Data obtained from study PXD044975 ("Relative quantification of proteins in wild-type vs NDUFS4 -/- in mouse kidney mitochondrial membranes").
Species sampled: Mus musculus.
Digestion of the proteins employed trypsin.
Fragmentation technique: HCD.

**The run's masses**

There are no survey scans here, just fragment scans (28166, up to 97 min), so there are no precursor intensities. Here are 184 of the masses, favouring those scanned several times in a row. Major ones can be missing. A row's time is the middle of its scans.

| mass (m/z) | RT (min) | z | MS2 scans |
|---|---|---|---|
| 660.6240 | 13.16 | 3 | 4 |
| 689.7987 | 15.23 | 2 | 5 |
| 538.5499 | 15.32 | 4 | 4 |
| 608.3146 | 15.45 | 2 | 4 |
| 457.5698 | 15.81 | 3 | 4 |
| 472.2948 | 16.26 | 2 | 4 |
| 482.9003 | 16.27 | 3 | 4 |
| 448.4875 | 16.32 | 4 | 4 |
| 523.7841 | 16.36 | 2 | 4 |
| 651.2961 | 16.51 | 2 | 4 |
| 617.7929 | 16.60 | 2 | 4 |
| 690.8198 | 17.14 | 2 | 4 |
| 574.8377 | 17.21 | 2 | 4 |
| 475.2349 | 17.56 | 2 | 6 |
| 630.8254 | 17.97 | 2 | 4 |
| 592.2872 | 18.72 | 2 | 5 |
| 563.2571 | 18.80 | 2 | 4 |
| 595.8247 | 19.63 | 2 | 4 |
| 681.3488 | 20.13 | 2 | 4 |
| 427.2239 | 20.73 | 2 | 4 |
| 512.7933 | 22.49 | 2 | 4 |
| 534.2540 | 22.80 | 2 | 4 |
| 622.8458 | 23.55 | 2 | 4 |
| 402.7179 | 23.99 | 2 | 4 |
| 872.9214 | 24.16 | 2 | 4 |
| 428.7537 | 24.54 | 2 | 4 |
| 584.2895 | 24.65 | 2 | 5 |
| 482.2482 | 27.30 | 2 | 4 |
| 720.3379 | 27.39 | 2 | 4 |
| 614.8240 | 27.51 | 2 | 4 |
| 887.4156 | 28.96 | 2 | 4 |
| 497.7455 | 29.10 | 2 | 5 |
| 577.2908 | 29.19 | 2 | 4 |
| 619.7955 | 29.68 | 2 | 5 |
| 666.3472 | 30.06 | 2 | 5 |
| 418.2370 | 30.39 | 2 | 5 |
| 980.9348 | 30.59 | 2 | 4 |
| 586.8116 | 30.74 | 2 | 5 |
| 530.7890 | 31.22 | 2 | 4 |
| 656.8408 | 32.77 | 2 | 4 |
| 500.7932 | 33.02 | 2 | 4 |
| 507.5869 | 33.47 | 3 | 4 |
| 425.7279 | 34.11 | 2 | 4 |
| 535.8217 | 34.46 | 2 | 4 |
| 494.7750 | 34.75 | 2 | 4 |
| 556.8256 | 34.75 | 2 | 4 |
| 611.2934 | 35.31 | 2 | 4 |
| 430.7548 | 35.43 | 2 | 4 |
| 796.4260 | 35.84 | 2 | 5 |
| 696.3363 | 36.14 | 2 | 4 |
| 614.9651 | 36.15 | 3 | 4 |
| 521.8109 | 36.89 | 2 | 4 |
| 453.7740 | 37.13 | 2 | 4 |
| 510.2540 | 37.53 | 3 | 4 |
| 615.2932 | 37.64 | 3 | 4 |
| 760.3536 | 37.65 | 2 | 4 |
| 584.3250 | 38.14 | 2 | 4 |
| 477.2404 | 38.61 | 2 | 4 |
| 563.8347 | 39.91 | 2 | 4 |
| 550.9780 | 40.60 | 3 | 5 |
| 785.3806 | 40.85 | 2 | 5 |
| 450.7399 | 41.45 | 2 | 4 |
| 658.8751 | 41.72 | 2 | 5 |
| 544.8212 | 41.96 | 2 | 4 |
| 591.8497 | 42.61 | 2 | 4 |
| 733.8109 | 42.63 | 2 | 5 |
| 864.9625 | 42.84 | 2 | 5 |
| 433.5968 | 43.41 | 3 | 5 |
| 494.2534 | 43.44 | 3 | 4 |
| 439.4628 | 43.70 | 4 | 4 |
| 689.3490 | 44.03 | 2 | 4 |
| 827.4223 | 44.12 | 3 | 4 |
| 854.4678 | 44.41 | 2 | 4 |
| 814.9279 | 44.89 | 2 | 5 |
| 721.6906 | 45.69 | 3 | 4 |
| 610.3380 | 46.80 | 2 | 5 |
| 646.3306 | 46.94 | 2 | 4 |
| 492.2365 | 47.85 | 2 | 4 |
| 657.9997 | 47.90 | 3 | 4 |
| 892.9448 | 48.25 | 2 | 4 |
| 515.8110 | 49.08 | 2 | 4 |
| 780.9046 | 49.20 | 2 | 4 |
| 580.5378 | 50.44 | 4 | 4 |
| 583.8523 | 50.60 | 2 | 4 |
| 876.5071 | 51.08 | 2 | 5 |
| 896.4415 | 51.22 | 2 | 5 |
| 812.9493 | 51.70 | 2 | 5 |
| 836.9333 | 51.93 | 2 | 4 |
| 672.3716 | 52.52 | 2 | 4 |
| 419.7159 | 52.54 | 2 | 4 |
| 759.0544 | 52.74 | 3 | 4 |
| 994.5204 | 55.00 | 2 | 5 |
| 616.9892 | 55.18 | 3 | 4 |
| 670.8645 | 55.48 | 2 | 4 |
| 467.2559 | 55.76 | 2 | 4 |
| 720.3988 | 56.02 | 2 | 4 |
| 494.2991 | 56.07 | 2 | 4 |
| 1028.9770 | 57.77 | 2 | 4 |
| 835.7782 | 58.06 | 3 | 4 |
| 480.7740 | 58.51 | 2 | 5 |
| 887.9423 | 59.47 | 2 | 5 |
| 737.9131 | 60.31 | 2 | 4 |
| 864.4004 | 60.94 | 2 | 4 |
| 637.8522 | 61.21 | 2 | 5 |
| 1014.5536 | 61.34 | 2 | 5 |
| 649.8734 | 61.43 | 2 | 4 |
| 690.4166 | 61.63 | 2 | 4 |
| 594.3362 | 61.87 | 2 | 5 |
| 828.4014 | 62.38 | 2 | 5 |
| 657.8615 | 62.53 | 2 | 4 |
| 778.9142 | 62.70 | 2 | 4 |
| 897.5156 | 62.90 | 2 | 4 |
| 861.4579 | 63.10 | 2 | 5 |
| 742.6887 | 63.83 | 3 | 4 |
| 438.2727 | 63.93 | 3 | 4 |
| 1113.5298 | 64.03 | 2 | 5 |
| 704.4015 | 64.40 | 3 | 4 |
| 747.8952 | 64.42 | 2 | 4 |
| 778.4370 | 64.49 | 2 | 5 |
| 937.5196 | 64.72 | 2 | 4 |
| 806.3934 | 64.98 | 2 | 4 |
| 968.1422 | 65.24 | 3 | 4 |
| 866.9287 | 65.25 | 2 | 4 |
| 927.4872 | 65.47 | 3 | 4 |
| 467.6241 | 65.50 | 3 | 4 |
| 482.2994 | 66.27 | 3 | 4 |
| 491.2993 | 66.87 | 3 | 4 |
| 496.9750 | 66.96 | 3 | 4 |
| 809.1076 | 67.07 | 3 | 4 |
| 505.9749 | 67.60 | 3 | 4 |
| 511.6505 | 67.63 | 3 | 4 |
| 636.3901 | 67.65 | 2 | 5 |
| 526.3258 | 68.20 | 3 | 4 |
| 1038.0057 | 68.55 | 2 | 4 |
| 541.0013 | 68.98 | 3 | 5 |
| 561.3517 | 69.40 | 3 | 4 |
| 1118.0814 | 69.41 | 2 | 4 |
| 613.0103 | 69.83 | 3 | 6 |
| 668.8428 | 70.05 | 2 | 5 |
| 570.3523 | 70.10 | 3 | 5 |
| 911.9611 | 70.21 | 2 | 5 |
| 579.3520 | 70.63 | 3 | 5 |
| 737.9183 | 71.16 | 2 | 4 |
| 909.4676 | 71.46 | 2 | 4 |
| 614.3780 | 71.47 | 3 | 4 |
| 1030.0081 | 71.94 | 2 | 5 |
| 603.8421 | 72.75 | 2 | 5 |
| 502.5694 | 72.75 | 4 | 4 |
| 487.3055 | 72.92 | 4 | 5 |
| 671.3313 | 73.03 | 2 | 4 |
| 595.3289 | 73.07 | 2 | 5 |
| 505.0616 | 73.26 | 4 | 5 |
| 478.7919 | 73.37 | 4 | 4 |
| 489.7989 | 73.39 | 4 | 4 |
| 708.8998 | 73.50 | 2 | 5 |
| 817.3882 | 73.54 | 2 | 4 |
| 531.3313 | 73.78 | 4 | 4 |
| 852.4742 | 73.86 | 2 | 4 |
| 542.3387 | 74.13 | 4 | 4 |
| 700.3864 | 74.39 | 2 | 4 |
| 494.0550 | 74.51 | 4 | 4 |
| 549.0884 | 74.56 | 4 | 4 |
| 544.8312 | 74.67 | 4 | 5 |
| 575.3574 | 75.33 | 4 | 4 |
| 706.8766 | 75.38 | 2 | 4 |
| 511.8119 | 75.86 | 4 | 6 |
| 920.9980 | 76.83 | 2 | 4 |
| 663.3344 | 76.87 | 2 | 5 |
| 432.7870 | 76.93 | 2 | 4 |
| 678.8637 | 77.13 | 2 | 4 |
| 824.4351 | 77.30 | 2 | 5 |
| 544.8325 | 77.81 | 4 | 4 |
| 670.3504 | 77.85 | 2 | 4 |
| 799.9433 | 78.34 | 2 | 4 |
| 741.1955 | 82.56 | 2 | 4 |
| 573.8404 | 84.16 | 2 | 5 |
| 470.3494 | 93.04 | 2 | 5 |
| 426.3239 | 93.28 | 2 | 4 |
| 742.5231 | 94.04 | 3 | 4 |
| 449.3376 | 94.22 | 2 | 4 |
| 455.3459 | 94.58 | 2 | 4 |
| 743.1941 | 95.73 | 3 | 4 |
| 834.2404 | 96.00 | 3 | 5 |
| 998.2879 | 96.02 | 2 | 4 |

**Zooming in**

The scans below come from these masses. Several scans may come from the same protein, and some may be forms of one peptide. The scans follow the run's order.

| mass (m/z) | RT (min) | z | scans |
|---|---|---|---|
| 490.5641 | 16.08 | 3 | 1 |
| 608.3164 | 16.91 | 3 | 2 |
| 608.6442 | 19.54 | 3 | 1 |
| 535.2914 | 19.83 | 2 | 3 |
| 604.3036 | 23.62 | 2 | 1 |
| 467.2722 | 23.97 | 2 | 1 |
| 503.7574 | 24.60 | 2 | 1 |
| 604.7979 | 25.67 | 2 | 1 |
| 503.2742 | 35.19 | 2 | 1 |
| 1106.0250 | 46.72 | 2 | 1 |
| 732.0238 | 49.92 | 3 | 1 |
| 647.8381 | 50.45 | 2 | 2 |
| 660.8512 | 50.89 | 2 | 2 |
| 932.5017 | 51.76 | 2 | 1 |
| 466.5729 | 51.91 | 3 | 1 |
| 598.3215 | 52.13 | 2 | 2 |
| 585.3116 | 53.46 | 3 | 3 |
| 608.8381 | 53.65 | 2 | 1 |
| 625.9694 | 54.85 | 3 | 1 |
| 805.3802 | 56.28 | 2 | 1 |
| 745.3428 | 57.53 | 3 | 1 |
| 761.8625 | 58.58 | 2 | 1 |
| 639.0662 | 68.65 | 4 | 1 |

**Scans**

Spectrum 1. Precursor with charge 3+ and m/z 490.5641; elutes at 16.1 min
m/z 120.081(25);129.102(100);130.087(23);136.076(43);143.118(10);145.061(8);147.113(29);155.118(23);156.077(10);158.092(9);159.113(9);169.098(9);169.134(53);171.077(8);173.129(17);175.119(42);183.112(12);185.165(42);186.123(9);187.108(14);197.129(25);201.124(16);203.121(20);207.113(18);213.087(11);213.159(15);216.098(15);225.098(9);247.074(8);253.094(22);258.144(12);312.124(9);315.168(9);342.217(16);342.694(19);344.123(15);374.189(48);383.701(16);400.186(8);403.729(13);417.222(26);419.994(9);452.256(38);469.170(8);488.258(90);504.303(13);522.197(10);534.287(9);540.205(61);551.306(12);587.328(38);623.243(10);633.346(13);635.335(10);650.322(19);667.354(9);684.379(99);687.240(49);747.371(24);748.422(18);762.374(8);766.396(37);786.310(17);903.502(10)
Annotated peaks:
y1 +R: 175.119
y4 +GQG: 417.222
y5 +A: 488.258
y6 +V: 587.328
y7 +P: 684.379
y7++: 342.694
b2 +DH: 253.094
b4 +SE: 469.170
b5 +A: 540.205
b6 +M(+15.99): 687.240
b6++: 344.123
b7 +V: 786.310
y1-NH3: 158.092
y7-NH3: 667.354
b5-H2O: 522.197
b6-CH4SO: 623.243
a2: 225.098
Candidate peptides:
1. DHSEAM(+15.99)VPVAGQGR 99%
Protein: Low-density lipoprotein receptor-related protein 2 (Lrp2, A2ARV4)

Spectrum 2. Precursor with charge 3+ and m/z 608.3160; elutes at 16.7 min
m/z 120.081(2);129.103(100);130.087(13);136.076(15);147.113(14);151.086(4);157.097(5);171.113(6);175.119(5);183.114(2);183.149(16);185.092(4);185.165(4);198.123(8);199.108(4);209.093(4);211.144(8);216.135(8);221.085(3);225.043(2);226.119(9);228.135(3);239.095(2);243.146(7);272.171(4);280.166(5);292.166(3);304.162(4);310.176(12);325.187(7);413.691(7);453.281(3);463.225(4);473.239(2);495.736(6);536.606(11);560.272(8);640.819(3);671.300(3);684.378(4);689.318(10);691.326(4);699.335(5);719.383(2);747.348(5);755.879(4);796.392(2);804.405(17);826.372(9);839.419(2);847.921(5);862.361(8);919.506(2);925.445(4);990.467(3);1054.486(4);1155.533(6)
Annotated peaks:
y1 +K: 147.113
y2 +Y: 310.176
y3 +Y: 473.239
y4 +S: 560.272
y5 +E: 689.318
y6 +H: 826.372
y6++: 413.691
y7 +V: 925.445
y7++: 463.225
y8 +E: 1054.486
y9 +T: 1155.533
y11++ +NK: 699.335
y12++ +L: 755.879
y13++ +P: 804.405
y13+++: 536.606
y14++ +S: 847.921
b2 +KS: 216.135
b3++ +P: 157.097
y1-H2O: 129.103
y1-NH3: 130.087
y2-H2O: 292.166
y5-H2O: 671.300
y14-NH3++: 839.419
b2-H2O: 198.123
b2-NH3: 199.108
int(PLN): 325.187
int(PLNK): 453.281
Y immonium: 136.076
Candidate peptides:
1. KSPLNKTEVHESYYK 99%
Protein: Peroxisomal acyl-coenzyme A oxidase 1 (Acox1, Q9R0H0)

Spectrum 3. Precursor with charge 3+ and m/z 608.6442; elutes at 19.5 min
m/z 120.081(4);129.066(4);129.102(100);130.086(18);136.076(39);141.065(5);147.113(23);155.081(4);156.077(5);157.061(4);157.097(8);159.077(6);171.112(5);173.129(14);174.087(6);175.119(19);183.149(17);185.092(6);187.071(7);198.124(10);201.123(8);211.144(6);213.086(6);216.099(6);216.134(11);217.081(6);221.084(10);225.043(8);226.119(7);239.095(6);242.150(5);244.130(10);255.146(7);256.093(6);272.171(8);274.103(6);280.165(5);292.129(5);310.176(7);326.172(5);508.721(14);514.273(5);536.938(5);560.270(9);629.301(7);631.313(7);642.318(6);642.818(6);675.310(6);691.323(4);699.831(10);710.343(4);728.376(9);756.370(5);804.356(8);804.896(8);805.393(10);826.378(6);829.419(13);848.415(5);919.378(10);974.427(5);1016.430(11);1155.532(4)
Relative to scan 2, the neutral mass is about 0.98 Da heavier. The peaks in common include scan 2's b2, b3++, y1, y2, y4, y6 and y9. Moved by the same mass, divided by the ion's charge: scan 2's y11++ to 699.831, y12++ to 756.370, y13++ to 804.896, y13+++ to 536.938, y14++ to 848.415.
Annotated peaks:
y1 +K: 147.113
y2 +Y: 310.176
y4 +SY: 560.270
y6 +HE: 826.378
y9 +TEV: 1155.532
y10++ +K: 642.318
y11++ +N(+0.98): 699.831
y12++ +L: 756.370
y13++ +P: 804.896
y13+++: 536.938
y14++ +S: 848.415
b2 +KS: 216.134
b3++ +P: 157.097
y1-H2O: 129.102
y1-NH3: 130.086
y11-NH3++: 691.323
b2-H2O: 198.124
int(PLN(+0.98)): 326.172
Y immonium: 136.076
y10++ 13C: 642.818
y13++ 13C: 805.393
Candidate peptides:
1. KSPLN(+0.98)KTEVHESYYK 98%
Protein: Peroxisomal acyl-coenzyme A oxidase 1 (Acox1, Q9R0H0)

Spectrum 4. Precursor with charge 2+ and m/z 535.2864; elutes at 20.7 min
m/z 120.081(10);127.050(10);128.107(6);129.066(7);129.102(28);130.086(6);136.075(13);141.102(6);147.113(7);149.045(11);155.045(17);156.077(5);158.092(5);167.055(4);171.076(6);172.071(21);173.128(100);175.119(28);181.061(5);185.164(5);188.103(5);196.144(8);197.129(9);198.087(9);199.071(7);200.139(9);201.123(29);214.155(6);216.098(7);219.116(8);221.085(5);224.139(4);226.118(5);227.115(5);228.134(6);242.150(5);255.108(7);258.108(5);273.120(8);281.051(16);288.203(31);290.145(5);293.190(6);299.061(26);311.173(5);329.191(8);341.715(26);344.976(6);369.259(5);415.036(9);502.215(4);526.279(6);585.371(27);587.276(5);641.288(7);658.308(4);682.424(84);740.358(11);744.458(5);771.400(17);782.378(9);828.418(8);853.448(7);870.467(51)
Annotated peaks:
y1 +R: 175.119
y2 +I: 288.203
y5 +PTV: 585.371
y5++: 293.190
y6 +P: 682.424
y6++: 341.715
b2 +GN: 172.071
b3 +T: 273.120
y1-NH3: 158.092
y3-H2O: 369.259
b2-NH3: 155.045
b3-H2O: 255.108
parent-H2O++: 526.279
Candidate peptides:
1. GNTDPPTVIR 99%
Protein: Low-density lipoprotein receptor-related protein 2 (Lrp2, A2ARV4)

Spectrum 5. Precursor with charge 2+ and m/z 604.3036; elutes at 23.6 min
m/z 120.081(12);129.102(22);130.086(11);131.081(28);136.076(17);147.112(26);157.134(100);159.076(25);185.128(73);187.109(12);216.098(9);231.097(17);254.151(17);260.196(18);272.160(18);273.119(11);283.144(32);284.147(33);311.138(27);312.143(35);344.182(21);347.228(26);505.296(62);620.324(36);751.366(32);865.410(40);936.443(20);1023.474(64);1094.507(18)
Annotated peaks:
y1 +K: 147.112
y2 +L: 260.196
y3 +S: 347.228
y5 +GT: 505.296
y6 +D: 620.324
y7 +M: 751.366
y8 +N: 865.410
y9 +A: 936.443
y10 +S: 1023.474
y11 +A: 1094.507
b2 +IA: 185.128
b3 +S: 272.160
y1-H2O: 129.102
y1-NH3: 130.086
b3-H2O: 254.151
a2: 157.134
int(AS-CO): 131.081
int(AS): 159.076
int(SAN): 273.119
Candidate peptides:
1. IASANMDGTSLK 99%
Protein: Low-density lipoprotein receptor-related protein 2 (Lrp2, A2ARV4)

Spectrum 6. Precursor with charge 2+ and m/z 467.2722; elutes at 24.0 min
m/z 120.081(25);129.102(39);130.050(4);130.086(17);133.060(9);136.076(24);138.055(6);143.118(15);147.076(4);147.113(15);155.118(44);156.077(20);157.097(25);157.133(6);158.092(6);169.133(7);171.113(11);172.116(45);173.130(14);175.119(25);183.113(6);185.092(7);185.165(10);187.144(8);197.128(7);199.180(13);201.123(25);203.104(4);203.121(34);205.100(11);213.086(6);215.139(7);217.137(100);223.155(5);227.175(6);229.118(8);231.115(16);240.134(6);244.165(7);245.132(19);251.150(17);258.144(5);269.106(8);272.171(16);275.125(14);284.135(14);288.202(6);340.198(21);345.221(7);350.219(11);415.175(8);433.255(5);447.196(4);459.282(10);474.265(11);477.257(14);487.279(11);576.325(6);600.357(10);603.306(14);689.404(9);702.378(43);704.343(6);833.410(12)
Annotated peaks:
y3 +HLA: 340.198
y4 +H: 477.257
y5 +V: 576.325
y6 +L: 689.404
b2 +MI: 245.132
a2: 217.137
Candidate peptides:
1. MILVHHLA 65%
Protein: Low-density lipoprotein receptor-related protein 2 (Lrp2, A2ARV4), if the peptide is right

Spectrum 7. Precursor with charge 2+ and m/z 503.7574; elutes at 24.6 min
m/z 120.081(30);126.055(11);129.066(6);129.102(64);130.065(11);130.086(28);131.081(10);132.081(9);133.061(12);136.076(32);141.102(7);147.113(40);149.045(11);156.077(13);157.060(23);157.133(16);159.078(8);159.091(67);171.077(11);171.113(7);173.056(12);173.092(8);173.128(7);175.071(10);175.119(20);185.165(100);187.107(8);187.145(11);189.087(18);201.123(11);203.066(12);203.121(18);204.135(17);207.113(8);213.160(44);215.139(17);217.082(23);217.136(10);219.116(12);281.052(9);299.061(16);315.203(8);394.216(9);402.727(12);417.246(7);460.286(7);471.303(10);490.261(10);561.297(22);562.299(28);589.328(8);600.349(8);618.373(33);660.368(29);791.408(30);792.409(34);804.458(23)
Annotated peaks:
y1 +K: 147.113
y3 +PA: 315.203
y4 +R: 471.303
y5 +F: 618.373
y6 +W: 804.458
y6++: 402.727
b2 +SD: 203.066
y1-H2O: 129.102
y1-NH3: 130.086
y2-NH3: 201.123
y6-NH3++: 394.216
a2: 175.071
F immonium: 120.081
W immonium: 159.091
Candidate peptides:
1. SDWFRPAK 99%
Protein: Low-density lipoprotein receptor-related protein 2 (Lrp2, A2ARV4)

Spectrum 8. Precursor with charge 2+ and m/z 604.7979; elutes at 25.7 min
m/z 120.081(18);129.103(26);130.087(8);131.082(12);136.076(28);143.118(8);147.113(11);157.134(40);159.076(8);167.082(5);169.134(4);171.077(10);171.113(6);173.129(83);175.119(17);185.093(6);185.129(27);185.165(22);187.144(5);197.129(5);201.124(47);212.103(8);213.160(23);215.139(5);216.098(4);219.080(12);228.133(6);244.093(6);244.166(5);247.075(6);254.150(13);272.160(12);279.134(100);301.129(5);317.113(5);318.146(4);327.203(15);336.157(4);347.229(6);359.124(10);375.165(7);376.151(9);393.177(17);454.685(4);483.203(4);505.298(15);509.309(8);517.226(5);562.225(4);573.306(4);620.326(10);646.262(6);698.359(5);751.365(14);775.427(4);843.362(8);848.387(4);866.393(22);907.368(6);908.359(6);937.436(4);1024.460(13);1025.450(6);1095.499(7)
Against scan 5, this peptide measures about 0.99 Da heavier. Recurring here: scan 5's b2, b3, y1, y3, y5, y6 and y7. Moved by the same mass: that scan's y8 to 866.393, y9 to 937.436, y10 to 1024.460, y11 to 1095.499.
Annotated peaks:
y1 +K: 147.113
y3 +SL: 347.229
y5 +GT: 505.298
y6 +D: 620.326
y7 +M: 751.365
y8 +N(+0.98): 866.393
y9 +A: 937.436
y10 +S: 1024.460
y11 +A: 1095.499
b2 +IA: 185.129
b3 +S: 272.160
y1-H2O: 129.103
y1-NH3: 130.087
y8-H2O: 848.387
b3-H2O: 254.150
a2: 157.134
a3: 244.166
Candidate peptides:
1. IASAN(+0.98)MDGTSLK 99%
Protein: Low-density lipoprotein receptor-related protein 2 (Lrp2, A2ARV4)

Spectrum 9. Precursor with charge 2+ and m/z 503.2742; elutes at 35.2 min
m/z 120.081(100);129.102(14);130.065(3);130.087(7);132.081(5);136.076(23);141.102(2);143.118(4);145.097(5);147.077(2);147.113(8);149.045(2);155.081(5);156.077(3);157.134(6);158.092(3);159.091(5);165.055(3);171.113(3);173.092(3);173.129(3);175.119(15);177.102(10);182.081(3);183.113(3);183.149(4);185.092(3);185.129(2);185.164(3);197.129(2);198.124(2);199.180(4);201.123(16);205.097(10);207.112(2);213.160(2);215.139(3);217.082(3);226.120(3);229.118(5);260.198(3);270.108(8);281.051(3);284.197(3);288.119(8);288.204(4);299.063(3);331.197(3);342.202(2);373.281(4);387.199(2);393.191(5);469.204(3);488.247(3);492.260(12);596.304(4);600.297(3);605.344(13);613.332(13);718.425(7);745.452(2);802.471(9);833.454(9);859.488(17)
Annotated peaks:
y1 +R: 175.119
y3 +SM: 393.191
y4 +V: 492.260
y5 +L: 605.344
y6 +L: 718.425
y7 +D: 833.454
b2 +AT: 173.092
b3 +D: 288.119
y1-NH3: 158.092
b2-H2O: 155.081
b3-H2O: 270.108
a2: 145.097
int(DLL): 342.202
Candidate peptides:
1. ATDLLVSMR 99%
Protein: Calmodulin-like protein 4 (Calml4, Q91WQ9)

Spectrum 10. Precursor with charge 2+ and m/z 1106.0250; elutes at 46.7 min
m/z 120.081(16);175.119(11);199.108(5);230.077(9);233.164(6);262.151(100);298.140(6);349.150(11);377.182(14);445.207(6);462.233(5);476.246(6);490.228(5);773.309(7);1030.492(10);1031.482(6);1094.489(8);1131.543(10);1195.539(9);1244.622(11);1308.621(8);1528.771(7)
Annotated peaks:
y1 +R: 175.119
y2 +S: 262.151
y3 +N(+0.98): 377.182
y4 +V: 476.246
y10: 1094.489
y11 +T: 1195.539
y12 +I: 1308.621
b3 +GGD: 230.077
b5 +FL: 490.228
y10-CH4SO: 1030.492
y11-CH4SO: 1131.543
y12-CH4SO: 1244.622
y15-CH4SO: 1528.771
b8-NH3: 773.309
a5: 462.233
F immonium: 120.081
Candidate peptides:
1. GGDFLEGNIITGAQM(+15.99)SQVN(+0.98)SR 90%
Protein: Peroxisomal acyl-coenzyme A oxidase 1 (Acox1, Q9R0H0)

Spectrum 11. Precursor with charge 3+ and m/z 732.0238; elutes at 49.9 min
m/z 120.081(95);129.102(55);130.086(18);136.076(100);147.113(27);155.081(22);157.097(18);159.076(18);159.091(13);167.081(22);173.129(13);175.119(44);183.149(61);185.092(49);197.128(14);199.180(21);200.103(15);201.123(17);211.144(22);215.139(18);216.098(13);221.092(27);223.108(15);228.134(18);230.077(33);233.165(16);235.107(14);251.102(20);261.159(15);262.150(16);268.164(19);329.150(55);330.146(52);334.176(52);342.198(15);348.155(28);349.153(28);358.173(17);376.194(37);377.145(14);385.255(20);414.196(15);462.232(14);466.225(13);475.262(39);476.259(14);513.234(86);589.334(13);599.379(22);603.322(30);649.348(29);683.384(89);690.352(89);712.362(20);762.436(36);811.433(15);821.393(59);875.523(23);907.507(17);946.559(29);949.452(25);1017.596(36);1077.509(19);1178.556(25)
Against scan 10, the neutral mass is about 16.99 Da lighter. Recurring here: that scan's b3, y1 and y2. Moved by the same mass: that scan's y10 to 1077.509, y11 to 1178.556.
Annotated peaks:
y1 +R: 175.119
y2 +S: 262.150
y3 +N: 376.194
y4 +V: 475.262
y5 +Q: 603.322
y6 +S: 690.352
y7 +M: 821.393
y8 +Q: 949.452
y10 +GA: 1077.509
y11 +T: 1178.556
b3 +GGD: 230.077
b4 +F: 377.145
y8-H2O++: 466.225
a4: 349.153
int(TGAQ): 358.173
int(LEGN): 414.196
F immonium: 120.081
Candidate peptides:
1. GGDFLEGNIITGAQMSQVNSR 99%
Protein: Peroxisomal acyl-coenzyme A oxidase 1 (Acox1, Q9R0H0)
Probably mixed in: YGLLAAILGDKTTK (2+, m/z 732.43): y1 147.113, b2 221.092, b3 334.176, b6 589.334, y6 649.348, y7 762.436, y8 875.523, y9 946.559, y10 1017.596

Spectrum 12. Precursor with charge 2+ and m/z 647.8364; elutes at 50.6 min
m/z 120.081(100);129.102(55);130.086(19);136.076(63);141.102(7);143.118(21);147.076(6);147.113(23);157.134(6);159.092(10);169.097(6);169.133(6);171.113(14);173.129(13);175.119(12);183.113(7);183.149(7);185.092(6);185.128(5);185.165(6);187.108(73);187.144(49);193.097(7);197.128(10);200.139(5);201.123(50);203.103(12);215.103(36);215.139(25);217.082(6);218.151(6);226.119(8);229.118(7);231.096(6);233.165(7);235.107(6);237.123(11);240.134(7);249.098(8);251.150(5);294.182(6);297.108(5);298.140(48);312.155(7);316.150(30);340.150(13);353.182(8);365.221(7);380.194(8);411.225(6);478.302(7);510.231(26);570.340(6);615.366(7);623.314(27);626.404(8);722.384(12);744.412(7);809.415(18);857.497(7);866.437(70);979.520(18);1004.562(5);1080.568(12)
Annotated peaks:
y2 +YD: 297.108
y4 +GR: 510.231
y5 +L: 623.314
y6 +V: 722.384
y7 +S: 809.415
y8 +G: 866.437
y9 +L: 979.520
y10 +T: 1080.568
b2 +DV: 215.103
b3 +T: 316.150
y6-NH3++: 353.182
b3-H2O: 298.140
b4-H2O: 411.225
a2: 187.108
int(LG-CO): 143.118
int(LG): 171.113
int(VT-CO): 173.129
int(VT-H2O): 183.113
int(TL-CO): 187.144
int(TL-H2O): 197.128
int(VT): 201.123
int(TL): 215.139
Y immonium: 136.076
Candidate peptides:
1. DVTLGSVLGRYD 99%
Protein: Peroxisomal acyl-coenzyme A oxidase 1 (Acox1, Q9R0H0)

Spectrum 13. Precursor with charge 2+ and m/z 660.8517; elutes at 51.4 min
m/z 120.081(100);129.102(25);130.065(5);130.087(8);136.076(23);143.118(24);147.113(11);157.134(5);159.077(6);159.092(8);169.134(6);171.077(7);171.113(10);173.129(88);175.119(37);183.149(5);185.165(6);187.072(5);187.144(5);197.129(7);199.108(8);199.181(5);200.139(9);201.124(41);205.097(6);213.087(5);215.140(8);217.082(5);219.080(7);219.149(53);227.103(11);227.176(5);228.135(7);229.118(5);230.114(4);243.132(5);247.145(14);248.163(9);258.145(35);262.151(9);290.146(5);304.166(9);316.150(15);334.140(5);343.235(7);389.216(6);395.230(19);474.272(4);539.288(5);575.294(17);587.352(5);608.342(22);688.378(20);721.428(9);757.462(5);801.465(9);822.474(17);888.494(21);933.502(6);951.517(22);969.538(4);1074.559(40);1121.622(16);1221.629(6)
Annotated peaks:
y1 +R: 175.119
y2 +D: 290.146
y3 +V: 389.216
y4 +W: 575.294
y5 +I: 688.378
y6 +I: 801.465
y7 +S: 888.494
y9 +GE: 1074.559
y10 +F: 1221.629
b2 +VF: 247.145
b3 +G: 304.166
a2: 219.149
int(FGE): 334.140
F immonium: 120.081
W immonium: 159.092
Candidate peptides:
1. VFGESIIWVDR 99%
Protein: Low-density lipoprotein receptor-related protein 2 (Lrp2, A2ARV4)

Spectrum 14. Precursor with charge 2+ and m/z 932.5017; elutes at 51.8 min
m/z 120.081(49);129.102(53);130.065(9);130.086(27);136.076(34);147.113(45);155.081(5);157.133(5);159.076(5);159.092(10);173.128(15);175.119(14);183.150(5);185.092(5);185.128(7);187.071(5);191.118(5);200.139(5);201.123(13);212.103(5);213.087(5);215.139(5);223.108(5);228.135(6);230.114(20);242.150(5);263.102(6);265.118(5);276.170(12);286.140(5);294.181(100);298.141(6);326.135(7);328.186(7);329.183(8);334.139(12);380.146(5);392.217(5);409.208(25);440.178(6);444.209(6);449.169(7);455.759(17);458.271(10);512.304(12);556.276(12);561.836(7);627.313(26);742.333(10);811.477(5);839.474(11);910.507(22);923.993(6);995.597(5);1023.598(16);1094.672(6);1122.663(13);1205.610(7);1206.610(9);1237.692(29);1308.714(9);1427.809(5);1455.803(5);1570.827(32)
Annotated peaks:
y1 +K: 147.113
y2 +F: 294.181
y3 +D: 409.208
y4 +F: 556.276
y5 +A: 627.313
y6 +D: 742.333
b2 +TV: 201.123
b4 +TR: 458.271
b8: 839.474
b9 +A: 910.507
b9++: 455.759
b10 +L: 1023.598
b10++: 512.304
b11 +V: 1122.663
b11++: 561.836
b12 +D: 1237.692
b14 +AF: 1455.803
b15 +D: 1570.827
y1-H2O: 129.102
y1-NH3: 130.086
y2-H2O: 276.170
a2: 173.128
a8: 811.477
a10: 995.597
a11: 1094.672
a14: 1427.809
parent-NH3++: 923.993
int(AL-CO): 157.133
int(DA-CO): 159.076
int(AL): 185.128
int(DA): 187.071
int(PN): 212.103
int(AVA): 242.150
int(FD): 263.102
int(VDA): 286.140
int(LVD): 328.186
int(DAF): 334.139
int(DAFD): 449.169
F immonium: 120.081
Candidate peptides:
1. TVTRPNAVALVDAFDFK 99%
Protein: Peroxisomal acyl-coenzyme A oxidase 1 (Acox1, Q9R0H0)

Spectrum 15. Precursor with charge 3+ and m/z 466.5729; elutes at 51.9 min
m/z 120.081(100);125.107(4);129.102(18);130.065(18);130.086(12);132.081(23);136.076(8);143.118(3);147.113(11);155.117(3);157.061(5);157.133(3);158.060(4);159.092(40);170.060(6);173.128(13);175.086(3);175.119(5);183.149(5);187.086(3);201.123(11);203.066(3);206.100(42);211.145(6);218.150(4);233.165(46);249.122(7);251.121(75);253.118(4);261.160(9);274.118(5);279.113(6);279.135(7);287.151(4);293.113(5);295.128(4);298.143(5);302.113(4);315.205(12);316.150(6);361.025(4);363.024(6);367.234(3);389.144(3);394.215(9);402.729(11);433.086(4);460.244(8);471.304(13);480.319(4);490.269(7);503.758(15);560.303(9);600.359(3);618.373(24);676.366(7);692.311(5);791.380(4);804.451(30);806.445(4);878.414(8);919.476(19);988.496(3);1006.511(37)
Against scan 7, the neutral mass is about 391.20 Da heavier. Shared peaks include scan 7's y1, y3, y4, y5, y6 and y6++.
Annotated peaks:
y1 +K: 147.113
y2 +A: 218.150
y3 +P: 315.205
y4 +R: 471.304
y5 +F: 618.373
y6 +W: 804.451
y6++: 402.729
y7 +D: 919.476
y7++: 460.244
y8 +S: 1006.511
y8++: 503.758
y9++ +L: 560.303
b2 +MF: 279.113
y1-H2O: 129.102
y1-NH3: 130.086
y2-NH3: 201.123
y6-NH3++: 394.215
y8-H2O: 988.496
a2: 251.121
int(SD): 203.066
int(FL-CO): 233.165
int(FL): 261.160
int(DW-CO): 274.118
int(DW): 302.113
int(LSD): 316.150
int(SDW): 389.144
F immonium: 120.081
W immonium: 159.092
Candidate peptides:
1. MFLSDWFRPAK 99%
Protein: Low-density lipoprotein receptor-related protein 2 (Lrp2, A2ARV4)

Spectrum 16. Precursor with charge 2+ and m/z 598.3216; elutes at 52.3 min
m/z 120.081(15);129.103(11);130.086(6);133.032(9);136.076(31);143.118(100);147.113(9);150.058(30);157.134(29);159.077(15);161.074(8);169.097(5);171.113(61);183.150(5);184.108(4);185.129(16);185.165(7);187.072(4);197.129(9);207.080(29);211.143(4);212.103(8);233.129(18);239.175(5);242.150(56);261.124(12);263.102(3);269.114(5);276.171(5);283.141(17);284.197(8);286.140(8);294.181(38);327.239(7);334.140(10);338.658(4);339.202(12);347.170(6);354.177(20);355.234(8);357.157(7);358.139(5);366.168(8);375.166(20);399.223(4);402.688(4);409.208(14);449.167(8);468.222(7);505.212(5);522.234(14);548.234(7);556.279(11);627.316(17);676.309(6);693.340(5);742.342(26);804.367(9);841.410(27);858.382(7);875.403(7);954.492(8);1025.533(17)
Relative to scan 14, this peptide measures about 668.36 Da lighter. The peaks in common include scan 14's y1, y2, y3, y4, y5 and y6. Shifted by that mass: that scan's b8 to 171.113 (b2 here), b9 to 242.150 (b3 here), b10 to 355.234 (b4 here).
Annotated peaks:
y1 +K: 147.113
y2 +F: 294.181
y3 +D: 409.208
y4 +F: 556.279
y5 +A: 627.316
y6 +D: 742.342
y7 +V: 841.410
y8 +L: 954.492
y9 +A: 1025.533
b2 +AV: 171.113
b3 +A: 242.150
b4 +L: 355.234
y1-H2O: 129.103
y1-NH3: 130.086
y2-H2O: 276.171
a2: 143.118
a4: 327.239
int(AL-CO): 157.134
int(DA-CO): 159.077
int(AL): 185.129
int(DA): 187.072
int(FD): 263.102
int(VAL): 284.197
int(VDA): 286.140
int(DAF): 334.140
int(ALVD): 399.223
int(DAFD): 449.167
F immonium: 120.081
Candidate peptides:
1. AVALVDAFDFK 99%
Protein: Peroxisomal acyl-coenzyme A oxidase 1 (Acox1, Q9R0H0)

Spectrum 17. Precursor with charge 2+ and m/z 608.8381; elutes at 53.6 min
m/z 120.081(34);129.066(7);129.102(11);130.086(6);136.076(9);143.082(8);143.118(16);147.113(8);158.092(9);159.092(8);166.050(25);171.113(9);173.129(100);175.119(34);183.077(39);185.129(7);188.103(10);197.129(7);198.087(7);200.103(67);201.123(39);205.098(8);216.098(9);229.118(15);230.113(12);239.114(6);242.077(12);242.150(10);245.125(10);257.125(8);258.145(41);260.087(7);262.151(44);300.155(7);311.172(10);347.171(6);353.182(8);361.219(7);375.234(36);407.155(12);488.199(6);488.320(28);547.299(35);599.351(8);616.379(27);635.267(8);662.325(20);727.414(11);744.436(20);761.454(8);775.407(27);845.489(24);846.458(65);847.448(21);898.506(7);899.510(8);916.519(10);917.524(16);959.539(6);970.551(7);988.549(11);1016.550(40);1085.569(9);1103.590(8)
Annotated peaks:
y1 +R: 175.119
y2 +S: 262.151
y3 +V: 361.219
y4 +W: 547.299
y5 +D: 662.325
y6 +L: 775.407
y8 +LA: 959.539
y9 +G: 1016.550
b2 +SL: 201.123
b3 +G: 258.145
y1-NH3: 158.092
y2-NH3: 245.125
a2: 173.129
int(LG-CO): 143.118
int(LG): 171.113
int(LA): 185.129
int(LD): 229.118
int(GLA): 242.150
int(ALD): 300.155
W immonium: 159.092
Candidate peptides:
1. SLGLALDWVSR 99%
Protein: Low-density lipoprotein receptor-related protein 2 (Lrp2, A2ARV4)

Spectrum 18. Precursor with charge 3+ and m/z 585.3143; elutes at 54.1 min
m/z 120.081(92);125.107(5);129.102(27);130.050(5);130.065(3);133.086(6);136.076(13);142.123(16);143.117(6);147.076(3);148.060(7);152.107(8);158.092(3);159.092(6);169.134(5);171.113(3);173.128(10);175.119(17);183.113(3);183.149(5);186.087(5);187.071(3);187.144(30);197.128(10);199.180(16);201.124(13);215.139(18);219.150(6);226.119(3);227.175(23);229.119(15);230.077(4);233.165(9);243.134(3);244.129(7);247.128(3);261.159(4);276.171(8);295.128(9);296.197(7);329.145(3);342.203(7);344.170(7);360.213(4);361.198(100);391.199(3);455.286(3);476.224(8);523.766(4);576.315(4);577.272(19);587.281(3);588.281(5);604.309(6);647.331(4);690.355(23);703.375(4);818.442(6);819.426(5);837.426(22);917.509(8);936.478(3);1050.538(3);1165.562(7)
Annotated peaks:
y1 +R: 175.119
y2 +W: 361.198
y3 +D: 476.224
y4 +T: 577.272
y5 +L: 690.355
y6 +F: 837.426
y8 +NV: 1050.538
y9 +D: 1165.562
y10++ +K: 647.331
b2 +LT: 215.139
b7: 818.442
b8 +V: 917.509
y1-NH3: 158.092
y2-NH3: 344.170
b2-H2O: 197.128
b3-H2O: 296.197
a2: 187.144
int(TV-CO): 173.128
int(TV-H2O): 183.113
int(TV): 201.124
int(DN): 230.077
int(FL-CO): 233.165
int(KD): 244.129
int(FL): 261.159
int(FK): 276.171
int(DNV): 329.145
int(FKD): 391.199
F immonium: 120.081
W immonium: 159.092
Candidate peptides:
1. LTVFKDNVFLTDWR 99%
Protein: Low-density lipoprotein receptor-related protein 2 (Lrp2, A2ARV4)

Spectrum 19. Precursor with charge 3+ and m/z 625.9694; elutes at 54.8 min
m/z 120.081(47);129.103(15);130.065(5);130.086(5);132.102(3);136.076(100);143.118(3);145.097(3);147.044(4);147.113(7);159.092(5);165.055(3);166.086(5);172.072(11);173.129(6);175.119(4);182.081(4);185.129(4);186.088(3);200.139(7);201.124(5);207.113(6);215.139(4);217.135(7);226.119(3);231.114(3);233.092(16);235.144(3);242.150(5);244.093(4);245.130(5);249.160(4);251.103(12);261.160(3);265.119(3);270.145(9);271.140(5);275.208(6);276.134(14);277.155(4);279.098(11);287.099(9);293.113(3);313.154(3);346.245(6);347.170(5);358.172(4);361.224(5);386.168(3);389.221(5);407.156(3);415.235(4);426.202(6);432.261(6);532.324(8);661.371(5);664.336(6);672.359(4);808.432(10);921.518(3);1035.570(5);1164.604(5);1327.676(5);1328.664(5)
Annotated peaks:
y1 +K: 147.113
y2 +K: 275.208
y3 +A: 346.245
y4 +W: 532.324
y5 +E: 661.371
y6 +F: 808.432
y7 +L: 921.518
y8 +N: 1035.570
y9 +E: 1164.604
y10 +Y: 1327.676
y10++: 664.336
b2 +YD: 279.098
y1-H2O: 129.103
y1-NH3: 130.086
a2: 251.103
int(GN): 172.072
int(AK): 200.139
int(EN): 244.093
int(LF): 261.160
int(YE-CO): 265.119
int(GNV): 271.140
int(DGN): 287.099
int(YE): 293.113
int(DGNV): 386.168
int(YEN): 407.156
F immonium: 120.081
Y immonium: 136.076
W immonium: 159.092
Candidate peptides:
1. YDGNVYENLFEWAKK 99%
Protein: Peroxisomal acyl-coenzyme A oxidase 1 (Acox1, Q9R0H0)

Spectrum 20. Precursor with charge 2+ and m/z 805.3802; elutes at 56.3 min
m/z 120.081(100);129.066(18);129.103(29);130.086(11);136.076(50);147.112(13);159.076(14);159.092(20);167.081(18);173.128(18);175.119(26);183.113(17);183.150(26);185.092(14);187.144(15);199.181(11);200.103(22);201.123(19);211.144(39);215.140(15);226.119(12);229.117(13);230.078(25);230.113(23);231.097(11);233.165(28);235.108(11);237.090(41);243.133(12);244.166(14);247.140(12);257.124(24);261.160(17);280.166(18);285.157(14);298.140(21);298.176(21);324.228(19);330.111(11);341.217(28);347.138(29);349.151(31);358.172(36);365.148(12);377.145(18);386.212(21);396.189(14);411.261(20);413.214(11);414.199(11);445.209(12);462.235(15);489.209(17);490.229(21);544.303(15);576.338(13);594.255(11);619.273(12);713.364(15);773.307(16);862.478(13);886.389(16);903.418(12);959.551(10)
Relative to scan 11, this peptide measures about 584.30 Da lighter. Recurring here: scan 11's b3 and b4. Moved by the same mass: scan 11's y7 to 237.090 (y2 here), y8 to 365.148 (y3 here), y11 to 594.255 (y6 here).
Annotated peaks:
y2 +MS: 237.090
y3 +Q: 365.148
y6 +TGA: 594.255
b3 +GGD: 230.078
b4 +F: 377.145
b5 +L: 490.229
b6 +E: 619.273
b9 +GNI: 903.418
y3-H2O: 347.138
b8-NH3: 773.307
b9-NH3: 886.389
a4: 349.151
a5: 462.235
int(TGA): 230.113
int(GAQ): 257.124
int(GNI): 285.157
int(NII): 341.217
int(TGAQ): 358.172
int(LEGN): 414.199
F immonium: 120.081
Candidate peptides:
1. GGDFLEGNIITGAQMS 99%
Protein: Peroxisomal acyl-coenzyme A oxidase 1 (Acox1, Q9R0H0)

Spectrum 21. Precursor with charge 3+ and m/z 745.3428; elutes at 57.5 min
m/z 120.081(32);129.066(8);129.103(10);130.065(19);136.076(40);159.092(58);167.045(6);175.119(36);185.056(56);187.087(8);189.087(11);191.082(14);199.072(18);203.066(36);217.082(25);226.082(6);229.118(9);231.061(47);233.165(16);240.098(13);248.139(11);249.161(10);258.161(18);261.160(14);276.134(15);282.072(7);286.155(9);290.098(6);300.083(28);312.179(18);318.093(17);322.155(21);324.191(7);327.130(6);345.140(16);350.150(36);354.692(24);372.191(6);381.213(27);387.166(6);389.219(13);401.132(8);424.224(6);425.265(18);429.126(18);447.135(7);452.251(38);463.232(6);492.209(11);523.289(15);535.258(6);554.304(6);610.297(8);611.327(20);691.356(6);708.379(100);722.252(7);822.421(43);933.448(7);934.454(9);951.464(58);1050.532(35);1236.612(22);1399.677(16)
Annotated peaks:
y1 +R: 175.119
y2 +H: 312.179
y3 +I: 425.265
y4 +E: 554.304
y5 +G: 611.327
y6 +P: 708.379
y6++: 354.692
y7 +N: 822.421
y8 +E: 951.464
y9 +V: 1050.532
y10 +W: 1236.612
y11 +Y: 1399.677
b2 +DD: 231.061
b3 +S: 318.093
b4 +E: 447.135
y6-NH3: 691.356
y8-H2O: 933.448
y10-NH3++: 610.297
b3-H2O: 300.083
b4-H2O: 429.126
a2: 203.066
a3: 290.098
int(SE-CO): 189.087
int(SE-H2O): 199.072
int(SE): 217.082
int(VE): 229.118
int(FI-CO): 233.165
int(QF-CO): 248.139
int(WV-CO): 258.161
int(FI): 261.160
int(QF): 276.134
int(WV): 286.155
int(YW-CO): 322.155
int(SEQ-H2O): 327.130
int(SEQ): 345.140
int(YW): 350.150
int(QFI): 389.219
int(FIY): 424.224
int(IYW): 463.232
int(SEQF): 492.209
F immonium: 120.081
Y immonium: 136.076
W immonium: 159.092
Candidate peptides:
1. DDSEQFIYWVENPGEIHR 99%
Protein: Low-density lipoprotein receptor-related protein 2 (Lrp2, A2ARV4)

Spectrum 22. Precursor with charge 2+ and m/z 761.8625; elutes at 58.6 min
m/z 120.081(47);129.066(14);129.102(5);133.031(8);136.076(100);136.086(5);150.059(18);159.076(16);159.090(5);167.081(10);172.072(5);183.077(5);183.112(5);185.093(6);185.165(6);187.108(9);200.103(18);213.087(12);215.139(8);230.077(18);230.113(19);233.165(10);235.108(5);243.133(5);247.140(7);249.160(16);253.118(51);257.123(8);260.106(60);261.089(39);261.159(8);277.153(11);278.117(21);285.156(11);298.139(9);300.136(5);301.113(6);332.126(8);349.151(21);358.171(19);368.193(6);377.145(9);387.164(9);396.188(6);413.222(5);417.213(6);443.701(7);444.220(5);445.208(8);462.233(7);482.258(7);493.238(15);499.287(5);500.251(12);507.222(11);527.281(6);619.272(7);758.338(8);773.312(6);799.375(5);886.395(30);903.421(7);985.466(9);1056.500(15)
Compared with scan 20, the neutral mass is about 87.04 Da lighter. Shared peaks include scan 20's b3, b4, b6 and b9. Shifted by that mass: scan 20's y2 to 150.059 (y1 here), y3 to 278.117 (y2 here), y6 to 507.222 (y5 here).
Annotated peaks:
y1 +M: 150.059
y2 +Q: 278.117
y3 +A: 349.151
y5 +TG: 507.222
b3 +GGD: 230.077
b4 +F: 377.145
b6 +LE: 619.272
b9 +GNI: 903.421
y2-H2O: 260.106
y2-NH3: 261.089
y3-NH3: 332.126
b8-NH3: 773.312
b9-NH3: 886.395
int(TGA): 230.113
int(GAQ): 257.123
int(GNI): 285.156
int(EGN): 301.113
int(TGAQ): 358.171
F immonium: 120.081
Candidate peptides:
1. GGDFLEGNIITGAQM 99%
Protein: Peroxisomal acyl-coenzyme A oxidase 1 (Acox1, Q9R0H0)

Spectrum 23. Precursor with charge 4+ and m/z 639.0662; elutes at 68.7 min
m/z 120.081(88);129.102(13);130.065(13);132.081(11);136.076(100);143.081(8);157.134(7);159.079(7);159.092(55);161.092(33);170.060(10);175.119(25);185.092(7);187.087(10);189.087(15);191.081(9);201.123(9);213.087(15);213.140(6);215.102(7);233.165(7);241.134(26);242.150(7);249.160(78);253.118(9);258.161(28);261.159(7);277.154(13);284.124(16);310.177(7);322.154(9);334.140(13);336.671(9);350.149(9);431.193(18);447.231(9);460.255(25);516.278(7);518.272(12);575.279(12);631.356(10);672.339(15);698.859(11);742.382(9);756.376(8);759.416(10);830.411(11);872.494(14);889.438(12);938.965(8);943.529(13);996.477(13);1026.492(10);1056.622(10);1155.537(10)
Annotated peaks:
y1 +R: 175.119
y4 +GLD: 460.255
y5 +D: 575.279
y8 +SNL: 889.438
y9 +H: 1026.492
y10 +E: 1155.537
y12++ +KI: 698.859
y13++ +D: 756.376
y16++ +AFF: 938.965
y17++ +D: 996.477
b2 +LY: 277.154
a2: 249.160
int(VD): 215.102
int(YW-CO): 322.154
int(DAF): 334.140
int(YW): 350.149
F immonium: 120.081
Y immonium: 136.076
W immonium: 159.092
Candidate peptides:
1. LYWVDAFFDKIEHSNLDGLDR 99%
Protein: Low-density lipoprotein receptor-related protein 2 (Lrp2, A2ARV4)

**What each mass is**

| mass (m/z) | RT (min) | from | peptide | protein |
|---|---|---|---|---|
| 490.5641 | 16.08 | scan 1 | DHSEAM(+15.99)VPVAGQGR | Lrp2 |
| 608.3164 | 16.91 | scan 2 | KSPLNKTEVHESYYK | Acox1 |
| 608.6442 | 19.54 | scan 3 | KSPLN(+0.98)KTEVHESYYK | Acox1 |
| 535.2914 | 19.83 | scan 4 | GNTDPPTVIR | Lrp2 |
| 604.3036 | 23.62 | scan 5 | IASANMDGTSLK | Lrp2 |
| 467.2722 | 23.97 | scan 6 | MILVHHLA (uncertain) | Lrp2, if the peptide is right |
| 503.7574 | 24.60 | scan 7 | SDWFRPAK | Lrp2 |
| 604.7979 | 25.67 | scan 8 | IASAN(+0.98)MDGTSLK | Lrp2 |
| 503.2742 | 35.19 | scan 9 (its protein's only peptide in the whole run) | ATDLLVSMR | Calml4 (rests on one peptide) |
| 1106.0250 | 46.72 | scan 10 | GGDFLEGNIITGAQM(+15.99)SQVN(+0.98)SR | Acox1 |
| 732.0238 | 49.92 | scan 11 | GGDFLEGNIITGAQMSQVNSR | Acox1 |
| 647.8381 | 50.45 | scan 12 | DVTLGSVLGRYD | Acox1 |
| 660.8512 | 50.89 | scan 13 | VFGESIIWVDR | Lrp2 |
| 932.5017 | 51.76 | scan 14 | TVTRPNAVALVDAFDFK | Acox1 |
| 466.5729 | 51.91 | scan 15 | MFLSDWFRPAK | Lrp2 |
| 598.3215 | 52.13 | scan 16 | AVALVDAFDFK | Acox1 |
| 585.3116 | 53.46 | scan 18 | LTVFKDNVFLTDWR | Lrp2 |
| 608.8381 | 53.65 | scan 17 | SLGLALDWVSR | Lrp2 |
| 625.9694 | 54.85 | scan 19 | YDGNVYENLFEWAKK | Acox1 |
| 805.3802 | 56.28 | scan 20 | GGDFLEGNIITGAQMS | Acox1 |
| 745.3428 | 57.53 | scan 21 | DDSEQFIYWVENPGEIHR | Lrp2 |
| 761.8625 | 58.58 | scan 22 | GGDFLEGNIITGAQM | Acox1 |
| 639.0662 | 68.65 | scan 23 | LYWVDAFFDKIEHSNLDGLDR | Lrp2 |

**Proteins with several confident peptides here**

- Scans 1, 4, 5, 7, 8, 13, 15, 17, 18, 21 and 23: 10 peptides of Low-density lipoprotein receptor-related protein 2 (Lrp2, A2ARV4). These scans cover residues 839-849, 883-903, 918-931, 1787-1804, 1824-1834, 1901-1912, 2083-2096, 2286-2296 and 2309-2318 of its 4660 residues. Scan 6 may belong here too.
- Scans 2, 3, 10, 11, 12, 14, 16, 19, 20 and 22: 8 peptides of Peroxisomal acyl-coenzyme A oxidase 1 (Acox1, Q9R0H0). These scans cover residues 571-591 and 597-652 of its 661 residues.